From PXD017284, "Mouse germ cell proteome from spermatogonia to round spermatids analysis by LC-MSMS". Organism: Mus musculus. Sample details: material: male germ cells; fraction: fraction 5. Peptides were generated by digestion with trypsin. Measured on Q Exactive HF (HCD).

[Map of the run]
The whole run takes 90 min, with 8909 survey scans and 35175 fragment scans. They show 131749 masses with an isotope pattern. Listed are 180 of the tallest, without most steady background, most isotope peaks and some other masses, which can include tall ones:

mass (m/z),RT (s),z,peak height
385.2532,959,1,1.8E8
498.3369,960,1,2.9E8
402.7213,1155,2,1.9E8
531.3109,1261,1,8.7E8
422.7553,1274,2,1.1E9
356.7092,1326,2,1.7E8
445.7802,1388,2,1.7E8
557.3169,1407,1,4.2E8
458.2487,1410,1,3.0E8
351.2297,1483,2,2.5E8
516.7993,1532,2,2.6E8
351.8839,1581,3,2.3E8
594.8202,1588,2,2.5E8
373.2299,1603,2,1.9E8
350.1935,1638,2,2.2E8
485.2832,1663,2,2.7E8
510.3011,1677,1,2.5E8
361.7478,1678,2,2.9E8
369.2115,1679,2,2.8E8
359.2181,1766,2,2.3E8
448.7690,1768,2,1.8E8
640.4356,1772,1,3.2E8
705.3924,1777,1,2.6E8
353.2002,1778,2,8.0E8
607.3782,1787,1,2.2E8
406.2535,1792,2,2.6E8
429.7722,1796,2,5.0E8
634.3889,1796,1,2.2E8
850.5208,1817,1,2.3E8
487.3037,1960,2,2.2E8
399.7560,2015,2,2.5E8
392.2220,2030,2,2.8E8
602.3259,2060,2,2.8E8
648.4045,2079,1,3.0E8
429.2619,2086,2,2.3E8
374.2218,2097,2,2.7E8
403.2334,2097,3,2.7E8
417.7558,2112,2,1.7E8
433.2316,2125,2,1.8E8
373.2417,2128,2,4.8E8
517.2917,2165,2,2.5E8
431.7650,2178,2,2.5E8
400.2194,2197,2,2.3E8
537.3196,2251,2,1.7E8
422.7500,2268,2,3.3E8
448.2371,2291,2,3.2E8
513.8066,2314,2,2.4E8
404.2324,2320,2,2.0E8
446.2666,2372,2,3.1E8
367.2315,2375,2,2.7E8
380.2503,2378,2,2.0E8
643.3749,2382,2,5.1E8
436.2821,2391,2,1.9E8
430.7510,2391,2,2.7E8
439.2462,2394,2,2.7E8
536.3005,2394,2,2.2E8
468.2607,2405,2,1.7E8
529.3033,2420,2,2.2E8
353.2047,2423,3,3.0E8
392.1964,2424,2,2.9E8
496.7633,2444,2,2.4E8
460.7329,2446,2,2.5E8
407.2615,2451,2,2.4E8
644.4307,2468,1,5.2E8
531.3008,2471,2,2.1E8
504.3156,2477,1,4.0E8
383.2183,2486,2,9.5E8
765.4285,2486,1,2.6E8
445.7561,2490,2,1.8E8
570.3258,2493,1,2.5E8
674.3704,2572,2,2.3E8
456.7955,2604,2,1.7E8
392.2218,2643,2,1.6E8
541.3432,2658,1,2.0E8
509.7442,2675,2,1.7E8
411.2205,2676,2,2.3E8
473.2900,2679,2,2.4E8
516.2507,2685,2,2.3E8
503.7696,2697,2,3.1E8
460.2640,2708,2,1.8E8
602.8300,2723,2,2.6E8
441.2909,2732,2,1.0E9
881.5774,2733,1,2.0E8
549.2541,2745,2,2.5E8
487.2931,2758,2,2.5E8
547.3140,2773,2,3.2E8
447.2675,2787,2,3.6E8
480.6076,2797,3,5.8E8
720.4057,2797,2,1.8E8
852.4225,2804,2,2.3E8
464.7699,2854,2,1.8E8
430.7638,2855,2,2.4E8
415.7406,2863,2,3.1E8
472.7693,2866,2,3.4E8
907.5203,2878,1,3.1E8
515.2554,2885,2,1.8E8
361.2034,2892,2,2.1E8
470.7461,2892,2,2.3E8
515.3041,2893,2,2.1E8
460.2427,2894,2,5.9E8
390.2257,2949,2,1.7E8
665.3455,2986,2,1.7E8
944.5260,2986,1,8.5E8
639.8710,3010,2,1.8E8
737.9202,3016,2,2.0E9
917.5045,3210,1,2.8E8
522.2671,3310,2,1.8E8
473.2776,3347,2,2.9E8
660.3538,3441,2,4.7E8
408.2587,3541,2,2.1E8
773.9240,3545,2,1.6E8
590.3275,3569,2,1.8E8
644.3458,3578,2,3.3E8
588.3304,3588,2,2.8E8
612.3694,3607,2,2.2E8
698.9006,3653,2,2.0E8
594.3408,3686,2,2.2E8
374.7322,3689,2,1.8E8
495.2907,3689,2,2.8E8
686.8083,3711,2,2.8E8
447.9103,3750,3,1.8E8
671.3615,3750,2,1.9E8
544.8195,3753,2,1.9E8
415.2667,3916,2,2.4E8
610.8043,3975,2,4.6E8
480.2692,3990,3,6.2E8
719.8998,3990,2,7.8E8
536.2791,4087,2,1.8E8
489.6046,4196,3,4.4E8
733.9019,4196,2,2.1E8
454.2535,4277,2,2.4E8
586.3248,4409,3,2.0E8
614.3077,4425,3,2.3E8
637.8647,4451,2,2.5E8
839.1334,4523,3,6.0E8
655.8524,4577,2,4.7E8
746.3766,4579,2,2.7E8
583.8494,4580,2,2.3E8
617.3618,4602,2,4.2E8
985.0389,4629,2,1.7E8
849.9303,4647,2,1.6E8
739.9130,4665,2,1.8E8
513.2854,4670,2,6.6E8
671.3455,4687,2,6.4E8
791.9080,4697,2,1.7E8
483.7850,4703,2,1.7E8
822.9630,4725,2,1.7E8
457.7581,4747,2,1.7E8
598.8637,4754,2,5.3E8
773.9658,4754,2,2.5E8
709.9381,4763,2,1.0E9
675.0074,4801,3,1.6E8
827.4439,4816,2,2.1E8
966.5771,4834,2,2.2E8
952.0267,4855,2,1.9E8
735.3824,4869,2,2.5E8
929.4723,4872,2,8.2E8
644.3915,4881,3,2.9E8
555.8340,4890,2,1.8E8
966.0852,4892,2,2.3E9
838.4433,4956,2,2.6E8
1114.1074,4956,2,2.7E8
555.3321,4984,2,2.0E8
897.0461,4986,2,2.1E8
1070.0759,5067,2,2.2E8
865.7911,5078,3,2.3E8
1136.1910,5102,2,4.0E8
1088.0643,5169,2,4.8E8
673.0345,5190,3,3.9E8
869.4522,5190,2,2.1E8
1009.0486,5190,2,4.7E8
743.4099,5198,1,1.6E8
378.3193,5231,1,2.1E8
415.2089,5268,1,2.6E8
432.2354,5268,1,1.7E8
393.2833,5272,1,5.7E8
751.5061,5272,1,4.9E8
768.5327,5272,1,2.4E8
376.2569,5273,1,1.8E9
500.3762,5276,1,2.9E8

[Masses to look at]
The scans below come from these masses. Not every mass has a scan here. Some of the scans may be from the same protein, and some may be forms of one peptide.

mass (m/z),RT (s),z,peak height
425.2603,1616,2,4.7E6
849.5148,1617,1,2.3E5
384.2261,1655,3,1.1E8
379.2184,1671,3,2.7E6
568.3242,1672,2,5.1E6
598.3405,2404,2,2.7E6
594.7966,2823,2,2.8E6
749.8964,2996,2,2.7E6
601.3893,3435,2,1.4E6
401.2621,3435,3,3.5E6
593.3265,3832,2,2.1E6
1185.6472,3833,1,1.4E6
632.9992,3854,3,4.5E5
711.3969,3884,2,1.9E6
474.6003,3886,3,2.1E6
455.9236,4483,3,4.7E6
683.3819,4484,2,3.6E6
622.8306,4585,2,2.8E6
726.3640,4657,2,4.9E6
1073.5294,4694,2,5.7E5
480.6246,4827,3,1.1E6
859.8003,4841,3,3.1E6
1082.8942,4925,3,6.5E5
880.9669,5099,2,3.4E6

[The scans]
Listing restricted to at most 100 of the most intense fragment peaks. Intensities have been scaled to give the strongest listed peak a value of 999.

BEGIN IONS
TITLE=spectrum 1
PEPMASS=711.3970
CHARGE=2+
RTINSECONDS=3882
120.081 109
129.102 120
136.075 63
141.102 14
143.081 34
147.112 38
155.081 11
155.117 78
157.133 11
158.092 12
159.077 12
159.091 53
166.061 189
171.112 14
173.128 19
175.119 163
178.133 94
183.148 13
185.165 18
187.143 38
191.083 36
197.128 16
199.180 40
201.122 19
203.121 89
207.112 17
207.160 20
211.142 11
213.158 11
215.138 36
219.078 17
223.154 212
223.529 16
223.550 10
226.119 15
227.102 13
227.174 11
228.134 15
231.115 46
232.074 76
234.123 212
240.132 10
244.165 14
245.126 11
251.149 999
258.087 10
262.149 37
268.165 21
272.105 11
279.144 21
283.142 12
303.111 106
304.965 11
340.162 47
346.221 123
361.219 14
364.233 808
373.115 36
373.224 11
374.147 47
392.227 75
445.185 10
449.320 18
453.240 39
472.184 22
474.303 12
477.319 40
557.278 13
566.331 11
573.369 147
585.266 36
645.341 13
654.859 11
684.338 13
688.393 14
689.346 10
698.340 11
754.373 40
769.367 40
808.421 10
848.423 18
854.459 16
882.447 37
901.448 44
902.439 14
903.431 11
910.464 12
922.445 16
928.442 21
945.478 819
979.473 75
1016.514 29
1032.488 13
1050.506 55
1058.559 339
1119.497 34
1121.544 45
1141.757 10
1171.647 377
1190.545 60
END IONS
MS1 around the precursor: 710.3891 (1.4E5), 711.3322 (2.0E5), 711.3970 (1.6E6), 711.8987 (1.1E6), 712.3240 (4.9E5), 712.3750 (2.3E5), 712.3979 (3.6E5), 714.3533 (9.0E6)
Peak assignments:
158.092 → y(1)-NH3
175.119 → y(1)
183.148 → int. LP-CO
185.165 → int. VL-CO
199.180 → int. LL-CO
211.142 → int. LP
213.158 → int. VL
223.154 → a(2)
227.174 → int. LL
245.126 → y(2)-NH3
251.149 → b(2)
258.087 → int. PC(cam)
262.149 → y(2)
346.221 → b(3)-H2O
361.219 → y(3)
364.233 → b(3)
373.115 → int. PC(cam)D
449.320 → a(4)
472.184 → int. PC(cam)DV
474.303 → y(4)
477.319 → b(4)
573.369 → y(5)
585.266 → int. PC(cam)DVL
654.859 → y(11) 2+
684.338 → int. PC(cam)DVLV
688.393 → y(6)
848.423 → y(7)
928.442 → y(8)-NH3
945.478 → y(8)
1058.559 → y(9)
1171.647 → y(10)
Sequence: LHLLPC(cam)DVLVSR
ID confidence: 99%
From: Ribonuclease H2 subunit C (Rnaseh2c, Q9CQ18)

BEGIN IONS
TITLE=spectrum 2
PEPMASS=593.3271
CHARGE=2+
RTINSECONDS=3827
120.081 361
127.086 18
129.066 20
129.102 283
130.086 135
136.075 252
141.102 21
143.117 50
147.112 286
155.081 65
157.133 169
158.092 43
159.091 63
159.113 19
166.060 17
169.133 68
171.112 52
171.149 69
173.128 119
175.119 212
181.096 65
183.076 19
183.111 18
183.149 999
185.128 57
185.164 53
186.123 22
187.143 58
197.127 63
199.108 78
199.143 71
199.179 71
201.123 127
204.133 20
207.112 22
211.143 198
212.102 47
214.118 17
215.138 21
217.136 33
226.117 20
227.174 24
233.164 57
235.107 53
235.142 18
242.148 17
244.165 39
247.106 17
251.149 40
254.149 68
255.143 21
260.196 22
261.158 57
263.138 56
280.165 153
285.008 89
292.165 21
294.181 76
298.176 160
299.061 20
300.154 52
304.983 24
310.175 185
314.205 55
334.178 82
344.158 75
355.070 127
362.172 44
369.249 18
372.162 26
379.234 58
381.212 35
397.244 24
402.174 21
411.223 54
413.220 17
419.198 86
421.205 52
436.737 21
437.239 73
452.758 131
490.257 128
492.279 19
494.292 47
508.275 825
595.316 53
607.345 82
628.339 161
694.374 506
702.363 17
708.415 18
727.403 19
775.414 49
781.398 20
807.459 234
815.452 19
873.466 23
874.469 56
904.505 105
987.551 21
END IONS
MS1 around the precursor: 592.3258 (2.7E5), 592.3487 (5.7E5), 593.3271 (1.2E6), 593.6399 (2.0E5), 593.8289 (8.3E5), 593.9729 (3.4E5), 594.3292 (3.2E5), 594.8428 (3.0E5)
Peak assignments:
129.102 → y(1)-H2O
130.086 → y(1)-NH3
136.075 → imm. Y
147.112 → y(1)
155.081 → a(2)
183.076 → b(2)
254.149 → a(3)
280.165 → int. PIS-H2O
292.165 → y(2)-H2O
298.176 → int. PIS
310.175 → y(2)
362.172 → b(4)-NH3
397.244 → int. VPIS
411.223 → y(3)
452.758 → y(8) 2+
492.279 → b(5)
508.275 → y(4)
607.345 → y(5)
694.374 → y(6)
807.459 → y(7)
904.505 → y(8)
Sequence: (pyro)-QAVPISVPTYK
ID confidence: 99%
From: Sorting nexin-27 (Snx27, Q3UHD6)

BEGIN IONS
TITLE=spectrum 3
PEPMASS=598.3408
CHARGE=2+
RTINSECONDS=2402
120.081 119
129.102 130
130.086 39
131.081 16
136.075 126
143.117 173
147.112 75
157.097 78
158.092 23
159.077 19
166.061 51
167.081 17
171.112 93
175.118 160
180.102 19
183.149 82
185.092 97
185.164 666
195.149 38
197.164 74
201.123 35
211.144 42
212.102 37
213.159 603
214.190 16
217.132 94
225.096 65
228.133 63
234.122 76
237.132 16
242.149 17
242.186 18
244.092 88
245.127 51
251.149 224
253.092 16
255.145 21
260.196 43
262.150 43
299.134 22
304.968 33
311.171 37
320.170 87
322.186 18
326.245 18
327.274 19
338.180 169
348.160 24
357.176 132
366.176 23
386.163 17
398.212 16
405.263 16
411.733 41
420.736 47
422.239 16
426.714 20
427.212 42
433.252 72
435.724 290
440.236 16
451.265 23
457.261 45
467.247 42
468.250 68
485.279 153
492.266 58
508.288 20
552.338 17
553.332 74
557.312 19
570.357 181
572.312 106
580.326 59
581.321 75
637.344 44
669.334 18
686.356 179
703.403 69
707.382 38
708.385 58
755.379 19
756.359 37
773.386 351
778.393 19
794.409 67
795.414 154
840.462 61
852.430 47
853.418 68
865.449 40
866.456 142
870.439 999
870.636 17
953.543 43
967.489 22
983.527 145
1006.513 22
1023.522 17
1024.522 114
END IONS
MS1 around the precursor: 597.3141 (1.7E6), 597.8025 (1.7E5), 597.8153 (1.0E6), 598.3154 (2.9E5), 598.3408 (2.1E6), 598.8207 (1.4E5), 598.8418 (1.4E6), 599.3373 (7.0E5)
Peak assignments:
157.097 → int. PS-CO
158.092 → y(1)-NH3
167.081 → int. PS-H2O
175.118 → y(1)
183.149 → int. LP-CO
185.092 → int. PS
185.164 → a(2)
195.149 → b(2)-H2O
211.144 → int. LP
212.102 → int. PN
213.159 → b(2)
299.134 → int. PSN
311.171 → int. PNV
326.245 → b(3)
386.163 → int. PSNS
426.714 → y(8)-H2O 2+
427.212 → y(8)-NH3 2+
435.724 → y(8) 2+
468.250 → y(4)-NH3
485.279 → y(4)
492.266 → y(9) 2+
572.312 → y(5)
669.334 → y(6)-NH3
686.356 → y(6)
755.379 → y(7)-H2O
756.359 → y(7)-NH3
773.386 → y(7)
852.430 → y(8)-H2O
853.418 → y(8)-NH3
870.439 → y(8)
983.527 → y(9)
Sequence: LVLPSNSPNVR
ID confidence: 99%
From: Centromere protein C (Cenpc, P49452)

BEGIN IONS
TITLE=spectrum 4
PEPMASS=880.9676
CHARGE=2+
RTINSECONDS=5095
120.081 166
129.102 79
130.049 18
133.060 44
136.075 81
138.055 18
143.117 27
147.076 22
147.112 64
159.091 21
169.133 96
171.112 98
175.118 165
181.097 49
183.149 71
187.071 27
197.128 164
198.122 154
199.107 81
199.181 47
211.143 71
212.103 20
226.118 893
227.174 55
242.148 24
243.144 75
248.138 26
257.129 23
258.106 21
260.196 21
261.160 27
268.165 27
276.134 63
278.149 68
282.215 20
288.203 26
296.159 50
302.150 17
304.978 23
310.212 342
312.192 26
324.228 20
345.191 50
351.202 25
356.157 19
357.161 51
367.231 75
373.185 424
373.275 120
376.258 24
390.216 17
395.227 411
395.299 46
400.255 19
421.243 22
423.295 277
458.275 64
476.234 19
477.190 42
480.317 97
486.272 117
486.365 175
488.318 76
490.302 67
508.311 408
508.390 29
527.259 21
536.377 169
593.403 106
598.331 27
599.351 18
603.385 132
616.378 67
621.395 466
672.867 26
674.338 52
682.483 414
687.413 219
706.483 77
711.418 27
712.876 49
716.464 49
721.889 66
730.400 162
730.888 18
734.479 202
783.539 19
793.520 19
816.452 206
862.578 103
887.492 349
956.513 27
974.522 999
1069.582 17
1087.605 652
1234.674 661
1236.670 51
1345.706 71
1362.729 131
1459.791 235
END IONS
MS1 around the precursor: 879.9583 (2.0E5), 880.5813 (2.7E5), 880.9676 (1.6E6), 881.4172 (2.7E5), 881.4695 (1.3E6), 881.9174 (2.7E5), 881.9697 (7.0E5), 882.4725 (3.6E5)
Peak assignments:
120.081 → imm. F
143.117 → a(2)
171.112 → b(2)
175.118 → y(1)
288.203 → y(2)
302.150 → b(3)
373.185 → int. PQF
486.272 → int. PQFL
488.318 → y(4)
527.259 → b(5)
599.351 → y(5)-NH3
616.378 → y(5)
672.867 → y(12)-H2O 2+
674.338 → b(6)
687.413 → y(6)
721.889 → y(13)-NH3 2+
730.400 → y(13) 2+
816.452 → y(7)
887.492 → y(8)
956.513 → y(9)-H2O
974.522 → y(9)
1087.605 → y(10)
1234.674 → y(11)
1345.706 → y(12)-NH3
1362.729 → y(12)
1459.791 → y(13)
Sequence: LGMPQFLSAEAQSLLR
ID confidence: 99%
From: Ribosomal protein S6 kinase alpha-6 (Rps6ka6, Q7TPS0) (or a close relative)

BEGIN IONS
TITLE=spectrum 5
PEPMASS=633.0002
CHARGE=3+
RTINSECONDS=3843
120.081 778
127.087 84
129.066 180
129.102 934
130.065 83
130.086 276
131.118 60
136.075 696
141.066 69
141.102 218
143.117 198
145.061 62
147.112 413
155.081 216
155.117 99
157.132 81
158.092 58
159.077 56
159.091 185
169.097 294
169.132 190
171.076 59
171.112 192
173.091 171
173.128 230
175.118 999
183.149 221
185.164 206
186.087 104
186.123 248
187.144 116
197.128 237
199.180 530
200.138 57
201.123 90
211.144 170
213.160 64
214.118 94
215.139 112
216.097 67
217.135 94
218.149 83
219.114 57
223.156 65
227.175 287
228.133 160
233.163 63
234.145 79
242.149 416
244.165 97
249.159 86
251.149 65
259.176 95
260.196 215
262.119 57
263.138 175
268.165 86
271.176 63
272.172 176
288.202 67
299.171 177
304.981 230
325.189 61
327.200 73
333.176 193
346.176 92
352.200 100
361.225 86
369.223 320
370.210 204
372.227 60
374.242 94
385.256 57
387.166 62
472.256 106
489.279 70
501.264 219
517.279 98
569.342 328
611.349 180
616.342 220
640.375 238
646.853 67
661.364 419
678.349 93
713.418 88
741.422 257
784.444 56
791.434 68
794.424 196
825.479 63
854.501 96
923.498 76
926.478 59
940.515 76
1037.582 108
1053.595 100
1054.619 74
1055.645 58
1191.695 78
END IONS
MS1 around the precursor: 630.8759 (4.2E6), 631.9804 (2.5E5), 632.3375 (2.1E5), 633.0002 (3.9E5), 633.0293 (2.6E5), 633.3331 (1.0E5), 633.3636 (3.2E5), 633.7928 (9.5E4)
Peak assignments:
120.081 → imm. F
129.066 → b(2)
158.092 → y(1)-NH3
175.118 → y(1)
216.097 → b(3)
272.172 → y(2)
352.200 → y(3)-NH3
369.223 → y(3)
569.342 → y(5)
640.375 → y(6)
661.364 → y(12)-NH3 2+
741.422 → y(7)
784.444 → y(14) 2+
854.501 → y(8)
1037.582 → y(10)-NH3
1054.619 → y(10)
1191.695 → y(11)
Sequence: GASGGQTFHSLLTASLPPR
ID confidence: 99%
From: Integrator complex subunit 1 (Ints1, Q6P4S8)

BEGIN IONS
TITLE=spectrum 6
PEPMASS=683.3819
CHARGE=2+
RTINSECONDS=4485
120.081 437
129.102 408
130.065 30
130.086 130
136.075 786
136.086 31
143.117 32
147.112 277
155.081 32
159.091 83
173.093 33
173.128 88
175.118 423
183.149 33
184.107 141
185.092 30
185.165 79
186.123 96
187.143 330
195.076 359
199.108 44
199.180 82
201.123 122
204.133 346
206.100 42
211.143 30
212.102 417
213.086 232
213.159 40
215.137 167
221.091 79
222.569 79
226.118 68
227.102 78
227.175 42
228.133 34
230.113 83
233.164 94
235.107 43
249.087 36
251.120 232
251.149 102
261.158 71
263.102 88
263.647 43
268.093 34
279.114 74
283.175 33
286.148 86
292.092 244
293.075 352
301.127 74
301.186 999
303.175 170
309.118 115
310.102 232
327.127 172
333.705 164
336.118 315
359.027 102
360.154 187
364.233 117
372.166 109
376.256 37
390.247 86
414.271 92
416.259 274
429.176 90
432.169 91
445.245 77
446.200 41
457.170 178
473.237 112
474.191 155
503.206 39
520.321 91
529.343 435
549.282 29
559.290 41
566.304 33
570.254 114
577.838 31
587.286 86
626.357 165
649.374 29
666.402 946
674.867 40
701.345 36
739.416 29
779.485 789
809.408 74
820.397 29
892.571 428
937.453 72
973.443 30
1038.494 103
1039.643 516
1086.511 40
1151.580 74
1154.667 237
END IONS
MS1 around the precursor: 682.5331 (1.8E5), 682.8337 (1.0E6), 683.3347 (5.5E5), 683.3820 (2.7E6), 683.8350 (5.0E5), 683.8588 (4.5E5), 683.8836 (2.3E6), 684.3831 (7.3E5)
Peak assignments:
120.081 → imm. F
175.118 → y(1)
184.107 → a(2)
185.092 → int. PD-CO
195.076 → b(2)-NH3
199.180 → int. LL-CO
212.102 → b(2)
213.086 → int. PD
227.175 → int. LL
233.164 → int. FL-CO
235.107 → int. DF-CO
251.149 → int. LH
261.158 → int. FL
263.102 → int. DF
286.148 → y(2)-NH3
303.175 → y(2)
309.118 → b(3)-H2O
310.102 → b(3)-NH3
327.127 → b(3)
333.705 → y(5) 2+
360.154 → int. PDF
364.233 → int. LLH
390.247 → y(6) 2+
416.259 → y(3)
446.200 → a(4)
457.170 → b(4)-NH3
473.237 → int. PDFL
474.191 → b(4)
520.321 → y(8) 2+
529.343 → y(4)
570.254 → b(5)-NH3
577.838 → y(9) 2+
587.286 → b(5)
626.357 → y(10) 2+
649.374 → y(5)-NH3
666.402 → y(5)
674.867 → precursor-NH3 2+
779.485 → y(6)
820.397 → b(7)-NH3
892.571 → y(7)
1039.643 → y(8)
1154.667 → y(9)
Sequence: NPDFLLHIIQR
ID confidence: 99%
From: Integrator complex subunit 1 (Ints1, Q6P4S8)

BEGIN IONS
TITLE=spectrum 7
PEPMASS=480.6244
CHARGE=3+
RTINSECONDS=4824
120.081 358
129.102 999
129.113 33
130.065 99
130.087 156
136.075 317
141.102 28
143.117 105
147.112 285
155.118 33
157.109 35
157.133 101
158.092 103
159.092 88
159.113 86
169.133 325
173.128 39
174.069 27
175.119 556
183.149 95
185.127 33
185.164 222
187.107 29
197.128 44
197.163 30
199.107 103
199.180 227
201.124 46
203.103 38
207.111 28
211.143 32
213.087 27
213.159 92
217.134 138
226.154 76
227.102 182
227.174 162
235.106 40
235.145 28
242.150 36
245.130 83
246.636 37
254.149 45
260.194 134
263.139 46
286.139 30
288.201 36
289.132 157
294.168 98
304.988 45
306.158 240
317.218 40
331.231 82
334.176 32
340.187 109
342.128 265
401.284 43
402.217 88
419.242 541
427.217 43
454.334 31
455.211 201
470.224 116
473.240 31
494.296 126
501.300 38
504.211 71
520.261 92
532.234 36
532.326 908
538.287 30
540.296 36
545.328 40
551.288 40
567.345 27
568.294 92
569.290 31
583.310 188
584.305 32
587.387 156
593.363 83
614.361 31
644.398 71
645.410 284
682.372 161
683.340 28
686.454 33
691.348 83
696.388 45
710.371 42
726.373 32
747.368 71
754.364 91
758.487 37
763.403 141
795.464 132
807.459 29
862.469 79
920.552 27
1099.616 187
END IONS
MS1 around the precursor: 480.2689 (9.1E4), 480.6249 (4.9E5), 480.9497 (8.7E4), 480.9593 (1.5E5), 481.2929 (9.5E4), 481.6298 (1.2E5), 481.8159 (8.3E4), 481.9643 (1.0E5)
Peak assignments:
129.113 → imm. R
157.109 → y(1)-H2O
158.092 → y(1)-NH3
175.119 → y(1)
185.164 → a(2)
211.143 → b(4)-NH3 2+
213.159 → b(2)
289.132 → y(2)-NH3
306.158 → y(2)
342.128 → int. PED
402.217 → y(3)-NH3
419.242 → y(3)
455.211 → int. PEDL
470.224 → int. KPED
532.326 → y(4)
567.345 → b(5)
568.294 → int. PEDLL
614.361 → y(10) 2+
645.410 → y(5)
682.372 → b(6)
758.487 → y(6)
795.464 → b(7)
1099.616 → y(9)
Sequence: IVKPEDLLLLMR
ID confidence: 99%
From: Centromere protein T (Cenpt, Q3TJM4)

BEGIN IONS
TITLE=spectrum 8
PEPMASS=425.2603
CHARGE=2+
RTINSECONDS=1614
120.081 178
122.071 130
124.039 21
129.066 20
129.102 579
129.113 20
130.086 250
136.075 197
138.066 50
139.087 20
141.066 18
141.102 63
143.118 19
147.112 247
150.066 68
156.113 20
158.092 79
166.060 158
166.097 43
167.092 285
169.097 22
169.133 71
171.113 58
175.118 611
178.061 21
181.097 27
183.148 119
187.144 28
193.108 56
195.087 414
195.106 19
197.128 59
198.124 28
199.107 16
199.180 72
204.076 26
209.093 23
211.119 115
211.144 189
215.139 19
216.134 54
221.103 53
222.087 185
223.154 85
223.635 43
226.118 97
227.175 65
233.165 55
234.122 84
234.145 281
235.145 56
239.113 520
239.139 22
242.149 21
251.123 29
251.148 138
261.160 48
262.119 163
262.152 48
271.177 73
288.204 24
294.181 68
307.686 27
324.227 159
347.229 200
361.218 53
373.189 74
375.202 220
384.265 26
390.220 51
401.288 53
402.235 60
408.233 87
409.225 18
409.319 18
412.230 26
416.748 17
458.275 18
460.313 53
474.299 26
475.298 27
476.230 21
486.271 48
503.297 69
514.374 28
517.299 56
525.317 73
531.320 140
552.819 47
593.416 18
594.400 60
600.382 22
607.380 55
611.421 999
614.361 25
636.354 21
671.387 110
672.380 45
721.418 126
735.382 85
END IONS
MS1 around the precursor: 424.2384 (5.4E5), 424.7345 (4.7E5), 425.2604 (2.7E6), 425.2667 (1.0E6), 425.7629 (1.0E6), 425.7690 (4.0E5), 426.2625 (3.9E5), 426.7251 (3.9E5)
Peak assignments:
120.081 → imm. F
129.102 → y(1)-H2O
130.086 → y(1)-NH3
147.112 → y(1)
216.134 → y(2)-H2O
226.118 → b(2)-NH3
234.145 → y(2)
347.229 → y(3)
361.218 → y(6) 2+
373.189 → b(3)-NH3
416.748 → precursor-NH3 2+
460.313 → y(4)
486.271 → b(4)-NH3
503.297 → b(4)
607.380 → y(5)
721.418 → y(6)
Sequence: KNFILSK
ID confidence: 99%
From: E3 ubiquitin-protein ligase RNF114 (Rnf114, Q9ET26)

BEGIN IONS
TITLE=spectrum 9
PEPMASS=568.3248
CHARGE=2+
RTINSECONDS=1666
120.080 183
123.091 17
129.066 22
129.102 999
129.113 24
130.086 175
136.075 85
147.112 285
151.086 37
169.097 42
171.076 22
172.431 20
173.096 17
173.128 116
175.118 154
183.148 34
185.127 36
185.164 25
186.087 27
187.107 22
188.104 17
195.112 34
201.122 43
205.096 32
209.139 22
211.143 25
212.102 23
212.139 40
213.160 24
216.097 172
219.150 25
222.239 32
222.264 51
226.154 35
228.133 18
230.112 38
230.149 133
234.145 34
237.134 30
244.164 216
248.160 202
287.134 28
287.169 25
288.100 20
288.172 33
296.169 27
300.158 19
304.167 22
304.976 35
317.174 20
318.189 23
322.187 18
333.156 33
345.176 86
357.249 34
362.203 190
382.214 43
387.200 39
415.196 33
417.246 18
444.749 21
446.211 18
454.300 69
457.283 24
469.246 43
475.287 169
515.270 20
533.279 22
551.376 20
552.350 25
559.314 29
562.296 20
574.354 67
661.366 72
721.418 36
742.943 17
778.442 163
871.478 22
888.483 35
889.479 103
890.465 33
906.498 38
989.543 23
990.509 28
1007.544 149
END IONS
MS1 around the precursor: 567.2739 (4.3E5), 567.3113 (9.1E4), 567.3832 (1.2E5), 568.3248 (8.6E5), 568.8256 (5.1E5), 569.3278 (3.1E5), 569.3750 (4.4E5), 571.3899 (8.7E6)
Peak assignments:
120.080 → imm. F
129.102 → y(1)-H2O
130.086 → y(1)-NH3
147.112 → y(1)
185.164 → int. VL-CO
186.087 → int. QG
188.104 → int. NT-CO
205.096 → int. GF
212.102 → int. TQ-H2O
212.139 → b(2)-H2O
213.160 → int. VL
216.097 → int. NT
228.133 → int. LN
230.112 → int. TQ
230.149 → b(2)
248.160 → y(2)
287.134 → int. TQG
304.167 → int. GFV
322.187 → b(6)-H2O 2+
333.156 → int. QGF
345.176 → y(3)-NH3
362.203 → y(3)
417.246 → int. GFVL
444.749 → b(8) 2+
457.283 → y(4)-H2O
475.287 → y(4)
559.314 → precursor-H2O 2+
562.296 → b(5)
574.354 → y(5)
661.366 → b(6)
721.418 → y(6)
778.442 → y(7)
871.478 → b(8)-NH3
888.483 → b(8)
889.479 → y(8)-NH3
906.498 → y(8)
989.543 → b(9)
990.509 → y(9)-NH3
1007.544 → y(9)
Sequence: KTQGFVLNTK
ID confidence: 99%
From: WD repeat-containing protein 75 (Wdr75, Q3U821)

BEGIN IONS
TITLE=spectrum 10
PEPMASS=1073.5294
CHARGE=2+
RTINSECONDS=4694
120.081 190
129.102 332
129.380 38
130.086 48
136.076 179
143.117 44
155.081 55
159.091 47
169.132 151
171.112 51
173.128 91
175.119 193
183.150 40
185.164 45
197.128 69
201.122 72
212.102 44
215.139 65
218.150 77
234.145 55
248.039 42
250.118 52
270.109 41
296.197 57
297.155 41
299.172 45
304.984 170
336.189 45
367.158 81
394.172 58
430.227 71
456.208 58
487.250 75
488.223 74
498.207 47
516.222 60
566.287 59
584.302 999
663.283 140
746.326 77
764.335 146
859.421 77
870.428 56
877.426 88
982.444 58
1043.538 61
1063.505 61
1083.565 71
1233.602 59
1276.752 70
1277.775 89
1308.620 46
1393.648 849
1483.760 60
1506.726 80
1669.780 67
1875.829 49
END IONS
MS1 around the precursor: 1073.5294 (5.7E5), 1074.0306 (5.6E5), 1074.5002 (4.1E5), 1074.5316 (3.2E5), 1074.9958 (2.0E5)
Peak assignments:
120.081 → imm. F
129.102 → y(1)-H2O
130.086 → y(1)-NH3
143.117 → int. GL-CO
155.081 → int. PG
159.091 → imm. W
169.132 → int. VP-CO
171.112 → int. GL
197.128 → int. VP
201.122 → y(2)-NH3
215.139 → int. TL
218.150 → y(2)
270.109 → int. GPD
367.158 → int. PGPD
430.227 → y(4)
487.250 → y(5)
488.223 → a(5)
498.207 → b(5)-H2O
516.222 → b(5)
566.287 → y(6)-H2O
584.302 → y(6)
663.283 → b(6)
746.326 → b(7)-H2O
764.335 → b(7)
859.421 → b(8)-H2O
877.426 → b(8)
1063.505 → b(9)
1083.565 → y(11)
1233.602 → b(11)
1483.760 → y(14)
Sequence: GSFSHFTLWGLETVPGPDAK
ID confidence: 99%
From: Ribonuclease H2 subunit C (Rnaseh2c, Q9CQ18)

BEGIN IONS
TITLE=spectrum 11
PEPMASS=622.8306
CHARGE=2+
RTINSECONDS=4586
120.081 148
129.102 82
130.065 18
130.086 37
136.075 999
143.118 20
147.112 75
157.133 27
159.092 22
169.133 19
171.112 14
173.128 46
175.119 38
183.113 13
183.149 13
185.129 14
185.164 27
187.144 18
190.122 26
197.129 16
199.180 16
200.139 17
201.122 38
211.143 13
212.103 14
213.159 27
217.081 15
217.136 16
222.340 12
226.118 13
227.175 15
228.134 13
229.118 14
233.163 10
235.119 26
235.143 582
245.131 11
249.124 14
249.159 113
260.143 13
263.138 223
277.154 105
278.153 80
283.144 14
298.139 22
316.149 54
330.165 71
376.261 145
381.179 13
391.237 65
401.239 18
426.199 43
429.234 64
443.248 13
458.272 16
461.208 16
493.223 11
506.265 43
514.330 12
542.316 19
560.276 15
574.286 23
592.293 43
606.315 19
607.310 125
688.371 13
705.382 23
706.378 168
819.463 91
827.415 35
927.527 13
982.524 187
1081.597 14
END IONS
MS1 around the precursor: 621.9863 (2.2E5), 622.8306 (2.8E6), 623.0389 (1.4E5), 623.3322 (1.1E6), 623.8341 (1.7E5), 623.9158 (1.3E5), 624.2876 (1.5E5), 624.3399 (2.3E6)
Peak assignments:
129.102 → y(1)-H2O
130.086 → y(1)-NH3
136.075 → imm. Y
147.112 → y(1)
173.128 → int. VT-CO
183.113 → int. VT-H2O
185.164 → int. LV-CO
201.122 → int. VT
213.159 → int. LV
217.081 → int. TD
229.118 → int. DL
235.143 → a(2)
245.131 → b(2)-H2O
249.159 → int. YL-CO
260.143 → y(2)-H2O
263.138 → b(2)
277.154 → int. YL
278.153 → y(2)
298.139 → int. VTD-H2O
316.149 → int. VTD
330.165 → int. TDL
391.237 → y(3)
426.199 → b(3)
429.234 → int. LVTD
461.208 → int. TDLM
506.265 → y(4)
607.310 → y(5)
688.371 → y(6)-H2O
706.378 → y(6)
819.463 → y(7)
982.524 → y(8)
1081.597 → y(9)
Sequence: YVYLVTDLMK
ID confidence: 99%
From: Ribosomal protein S6 kinase alpha-6 (Rps6ka6, Q7TPS0)

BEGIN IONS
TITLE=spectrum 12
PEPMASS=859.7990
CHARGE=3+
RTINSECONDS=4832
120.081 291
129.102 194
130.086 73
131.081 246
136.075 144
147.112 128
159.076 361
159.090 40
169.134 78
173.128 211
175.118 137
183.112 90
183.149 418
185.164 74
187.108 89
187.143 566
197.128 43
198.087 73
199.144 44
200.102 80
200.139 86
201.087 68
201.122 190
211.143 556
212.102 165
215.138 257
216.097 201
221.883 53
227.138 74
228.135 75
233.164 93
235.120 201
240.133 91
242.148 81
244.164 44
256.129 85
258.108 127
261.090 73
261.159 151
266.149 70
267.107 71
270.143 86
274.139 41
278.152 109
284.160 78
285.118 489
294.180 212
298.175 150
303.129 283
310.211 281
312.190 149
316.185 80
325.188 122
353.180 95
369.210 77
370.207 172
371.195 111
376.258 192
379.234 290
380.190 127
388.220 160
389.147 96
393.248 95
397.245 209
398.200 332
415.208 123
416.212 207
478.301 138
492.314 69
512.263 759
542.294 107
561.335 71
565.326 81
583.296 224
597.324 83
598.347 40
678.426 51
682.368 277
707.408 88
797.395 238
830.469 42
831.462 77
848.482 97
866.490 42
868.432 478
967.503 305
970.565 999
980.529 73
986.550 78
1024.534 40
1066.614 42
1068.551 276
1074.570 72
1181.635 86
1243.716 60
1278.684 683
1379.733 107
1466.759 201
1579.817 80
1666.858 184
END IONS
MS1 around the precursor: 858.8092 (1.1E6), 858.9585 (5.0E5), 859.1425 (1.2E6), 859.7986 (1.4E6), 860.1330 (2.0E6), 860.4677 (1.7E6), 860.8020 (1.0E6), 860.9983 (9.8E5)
Peak assignments:
129.102 → y(1)-H2O
130.086 → y(1)-NH3
131.081 → a(2)
147.112 → y(1)
159.076 → b(2)
198.087 → b(3)-H2O
216.097 → b(3)
256.129 → int. SVS-H2O
274.139 → int. SVS
278.152 → y(2)
285.118 → b(4)-H2O
294.180 → int. TPL-H2O
298.175 → int. SLP
303.129 → b(4)
310.211 → int. PLV
312.190 → int. TPL
388.220 → a(5)
397.245 → int. PLVS
398.200 → b(5)-H2O
415.208 → y(3)
416.212 → b(5)
512.263 → y(4)
583.296 → y(5)
597.324 → int. PLTVAD
682.368 → y(6)
707.408 → b(8)-H2O
797.395 → y(7)
868.432 → y(8)
967.503 → y(9)
980.529 → b(11)-H2O
1068.551 → y(10)
1181.635 → y(11)
1278.684 → y(12)
1379.733 → y(13)
1466.759 → y(14)
1666.858 → y(16)
Sequence: SAGSLPLVSVSLSTPLTVADVAPHMK
ID confidence: 99%
From: Integrator complex subunit 1 (Ints1, Q6P4S8)

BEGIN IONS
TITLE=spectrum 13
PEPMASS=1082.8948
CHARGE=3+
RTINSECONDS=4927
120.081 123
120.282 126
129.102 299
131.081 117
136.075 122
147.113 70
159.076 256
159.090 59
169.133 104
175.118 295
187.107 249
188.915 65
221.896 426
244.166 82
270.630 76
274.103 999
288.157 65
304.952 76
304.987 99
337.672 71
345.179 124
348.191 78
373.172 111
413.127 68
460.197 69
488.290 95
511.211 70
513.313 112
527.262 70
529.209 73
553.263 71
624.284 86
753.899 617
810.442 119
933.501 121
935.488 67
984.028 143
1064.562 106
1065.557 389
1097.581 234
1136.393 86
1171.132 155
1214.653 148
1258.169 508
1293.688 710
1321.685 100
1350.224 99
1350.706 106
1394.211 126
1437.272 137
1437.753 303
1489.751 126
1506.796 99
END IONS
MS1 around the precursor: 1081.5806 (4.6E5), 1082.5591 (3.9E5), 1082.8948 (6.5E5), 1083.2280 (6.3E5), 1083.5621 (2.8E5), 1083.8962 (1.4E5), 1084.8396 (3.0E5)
Peak assignments:
120.081 → imm. F
131.081 → a(2)
159.076 → b(2)
175.118 → y(1)
187.107 → int. VS
274.103 → b(3)
288.157 → int. SSL
348.191 → int. TFV
373.172 → b(4)
460.197 → b(5)
513.313 → y(5)
753.899 → y(14) 2+
810.442 → y(15) 2+
933.501 → y(17) 2+
984.028 → y(18) 2+
1097.581 → y(20) 2+
1171.132 → y(21) 2+
1214.653 → y(22) 2+
1258.169 → y(23) 2+
1293.688 → y(24) 2+
1350.224 → y(25) 2+
1437.272 → y(27) 2+
1489.751 → y(14)-NH3
1506.796 → y(14)
Sequence: SADVSSLASSFNLTFVLPGQPETVERPGLAR at M+1
ID confidence: 99%
From: Centromere protein T (Cenpt, Q3TJM4)

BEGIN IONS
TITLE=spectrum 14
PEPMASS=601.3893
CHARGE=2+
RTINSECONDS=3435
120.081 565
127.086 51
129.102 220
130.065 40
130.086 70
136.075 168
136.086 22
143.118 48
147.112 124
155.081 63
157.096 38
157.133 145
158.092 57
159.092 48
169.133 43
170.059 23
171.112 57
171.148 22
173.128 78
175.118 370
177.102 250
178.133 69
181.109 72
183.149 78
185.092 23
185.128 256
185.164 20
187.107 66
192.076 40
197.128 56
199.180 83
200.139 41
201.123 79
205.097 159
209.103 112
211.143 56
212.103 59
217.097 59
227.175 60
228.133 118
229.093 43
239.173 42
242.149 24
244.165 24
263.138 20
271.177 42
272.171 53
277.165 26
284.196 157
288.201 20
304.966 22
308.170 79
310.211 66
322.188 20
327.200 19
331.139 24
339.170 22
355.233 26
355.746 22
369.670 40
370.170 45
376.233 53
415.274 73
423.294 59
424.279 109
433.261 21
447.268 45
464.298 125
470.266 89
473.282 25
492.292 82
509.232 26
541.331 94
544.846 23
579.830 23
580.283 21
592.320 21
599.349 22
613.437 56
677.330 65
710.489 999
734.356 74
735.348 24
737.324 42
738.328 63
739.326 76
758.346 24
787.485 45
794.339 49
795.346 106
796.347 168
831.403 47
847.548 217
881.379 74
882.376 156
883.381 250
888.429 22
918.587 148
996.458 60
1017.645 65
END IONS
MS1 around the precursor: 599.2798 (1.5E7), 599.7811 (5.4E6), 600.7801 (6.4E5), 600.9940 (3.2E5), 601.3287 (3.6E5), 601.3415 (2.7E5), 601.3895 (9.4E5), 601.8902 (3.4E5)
Peak assignments:
157.133 → a(2)
158.092 → y(1)-NH3
175.118 → y(1)
185.128 → b(2)
242.149 → int. AVA
271.177 → y(2)-NH3
284.196 → b(3)
288.201 → y(2)
308.170 → int. VAH
310.211 → int. PVL
355.233 → b(4)
355.746 → y(6) 2+
423.294 → int. PVLL
424.279 → y(7) 2+
447.268 → int. HPVL
464.298 → a(5)
492.292 → b(5)
544.846 → y(10) 2+
613.437 → y(5)
710.489 → y(6)
847.548 → y(7)
918.587 → y(8)
1017.645 → y(9)
Sequence: LAVAHPVLLLR
ID confidence: 99%
From: Integrator complex subunit 1 (Ints1, Q6P4S8)

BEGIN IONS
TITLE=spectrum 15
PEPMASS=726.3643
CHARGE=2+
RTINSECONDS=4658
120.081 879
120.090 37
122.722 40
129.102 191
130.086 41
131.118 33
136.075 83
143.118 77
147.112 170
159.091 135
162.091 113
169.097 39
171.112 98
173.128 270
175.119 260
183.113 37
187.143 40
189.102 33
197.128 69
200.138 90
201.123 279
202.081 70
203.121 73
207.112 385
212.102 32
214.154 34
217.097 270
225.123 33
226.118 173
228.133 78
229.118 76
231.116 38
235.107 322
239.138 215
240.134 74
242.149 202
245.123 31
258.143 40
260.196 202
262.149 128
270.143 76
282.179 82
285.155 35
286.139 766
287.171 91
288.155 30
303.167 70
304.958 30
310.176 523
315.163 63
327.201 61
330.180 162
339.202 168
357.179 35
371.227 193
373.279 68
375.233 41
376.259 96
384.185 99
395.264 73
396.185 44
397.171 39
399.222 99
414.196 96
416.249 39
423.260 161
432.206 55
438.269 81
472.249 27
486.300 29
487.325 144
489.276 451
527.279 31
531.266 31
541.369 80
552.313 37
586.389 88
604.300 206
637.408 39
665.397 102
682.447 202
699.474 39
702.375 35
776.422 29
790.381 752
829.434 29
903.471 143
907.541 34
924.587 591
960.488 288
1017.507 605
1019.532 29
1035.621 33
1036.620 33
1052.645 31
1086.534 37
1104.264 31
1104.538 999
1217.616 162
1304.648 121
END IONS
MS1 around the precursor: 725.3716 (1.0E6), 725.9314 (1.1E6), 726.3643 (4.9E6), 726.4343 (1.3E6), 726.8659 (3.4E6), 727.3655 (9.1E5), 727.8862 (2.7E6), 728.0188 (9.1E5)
Peak assignments:
120.081 → imm. F
143.118 → int. GI-CO
159.091 → imm. W
171.112 → int. GI
173.128 → int. SL-CO
175.119 → y(1)
183.113 → int. SL-H2O
200.138 → int. NI-CO
201.123 → int. SL
202.081 → int. SGG
207.112 → a(2)
217.097 → b(2)-H2O
228.133 → int. NI
235.107 → b(2)
240.134 → int. LSG-H2O
245.123 → y(2)-NH3
258.143 → int. LSG
262.149 → y(2)
270.143 → int. SLS-H2O
288.155 → int. SLS
315.163 → int. NIS
330.180 → b(3)-H2O
375.233 → y(3)
472.249 → y(4)-NH3
489.276 → y(4)
604.300 → y(5)
790.381 → y(6)
903.471 → y(7)
960.488 → y(8)
1017.507 → y(9)
1086.534 → y(10)-H2O
1104.538 → y(10)
1217.616 → y(11)
1304.648 → y(12)
Sequence: FSLSGGIWDNISR
ID confidence: 99%
From: Ribosomal protein S6 kinase alpha-6 (Rps6ka6, Q7TPS0)

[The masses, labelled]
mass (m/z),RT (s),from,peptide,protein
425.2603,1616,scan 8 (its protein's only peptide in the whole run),KNFILSK,Rnf114 (rests on one peptide)
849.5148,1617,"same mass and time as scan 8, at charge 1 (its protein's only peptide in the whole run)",KNFILSK,Rnf114 (rests on one peptide)
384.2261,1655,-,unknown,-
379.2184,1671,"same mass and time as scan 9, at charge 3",KTQGFVLNTK,Wdr75
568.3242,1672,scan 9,KTQGFVLNTK,Wdr75
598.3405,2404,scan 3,LVLPSNSPNVR,Cenpc
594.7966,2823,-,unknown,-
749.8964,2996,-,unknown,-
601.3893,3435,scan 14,LAVAHPVLLLR,Ints1
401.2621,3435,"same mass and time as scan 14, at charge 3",LAVAHPVLLLR,Ints1
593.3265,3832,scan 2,(pyro)-QAVPISVPTYK,Snx27
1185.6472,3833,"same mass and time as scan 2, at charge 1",(pyro)-QAVPISVPTYK,Snx27
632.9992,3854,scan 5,GASGGQTFHSLLTASLPPR,Ints1
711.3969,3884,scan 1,LHLLPC(cam)DVLVSR,Rnaseh2c
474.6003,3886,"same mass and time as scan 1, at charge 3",LHLLPC(cam)DVLVSR,Rnaseh2c
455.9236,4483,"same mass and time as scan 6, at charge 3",NPDFLLHIIQR,Ints1
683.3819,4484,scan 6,NPDFLLHIIQR,Ints1
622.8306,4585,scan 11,YVYLVTDLMK,Rps6ka6
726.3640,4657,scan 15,FSLSGGIWDNISR,Rps6ka6
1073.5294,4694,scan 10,GSFSHFTLWGLETVPGPDAK,Rnaseh2c
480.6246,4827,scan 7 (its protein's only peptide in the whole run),IVKPEDLLLLMR,Cenpt (rests on one peptide)
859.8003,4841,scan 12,SAGSLPLVSVSLSTPLTVADVAPHMK,Ints1
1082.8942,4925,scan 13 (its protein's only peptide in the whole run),SADVSSLASSFNLTFVLPGQPETVERPGLAR at M+1,Cenpt (rests on one peptide)
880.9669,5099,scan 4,LGMPQFLSAEAQSLLR,Rps6ka6 (or a close relative)

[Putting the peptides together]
- Scans 1 and 10: 2 peptides of Ribonuclease H2 subunit C (Rnaseh2c, Q9CQ18). These scans cover residues 29-40 and 126-145 of its 166 residues.
- Scans 4, 11 and 15: 3 peptides of Ribosomal protein S6 kinase alpha-6 (Rps6ka6, Q7TPS0). These scans cover residues 310-325, 512-521 and 662-674 of its 764 residues. 1 of the peptides could also come from a close relative.
- Scans 5, 6, 12 and 14: 4 peptides of Integrator complex subunit 1 (Ints1, Q6P4S8). These scans cover residues 873-883, 1299-1317, 1874-1884 and 2032-2057 of its 2195 residues.
- Scans 7 and 13: 2 peptides of Centromere protein T (Cenpt, Q3TJM4). These scans cover residues 182-212 and 463-474 of its 515 residues.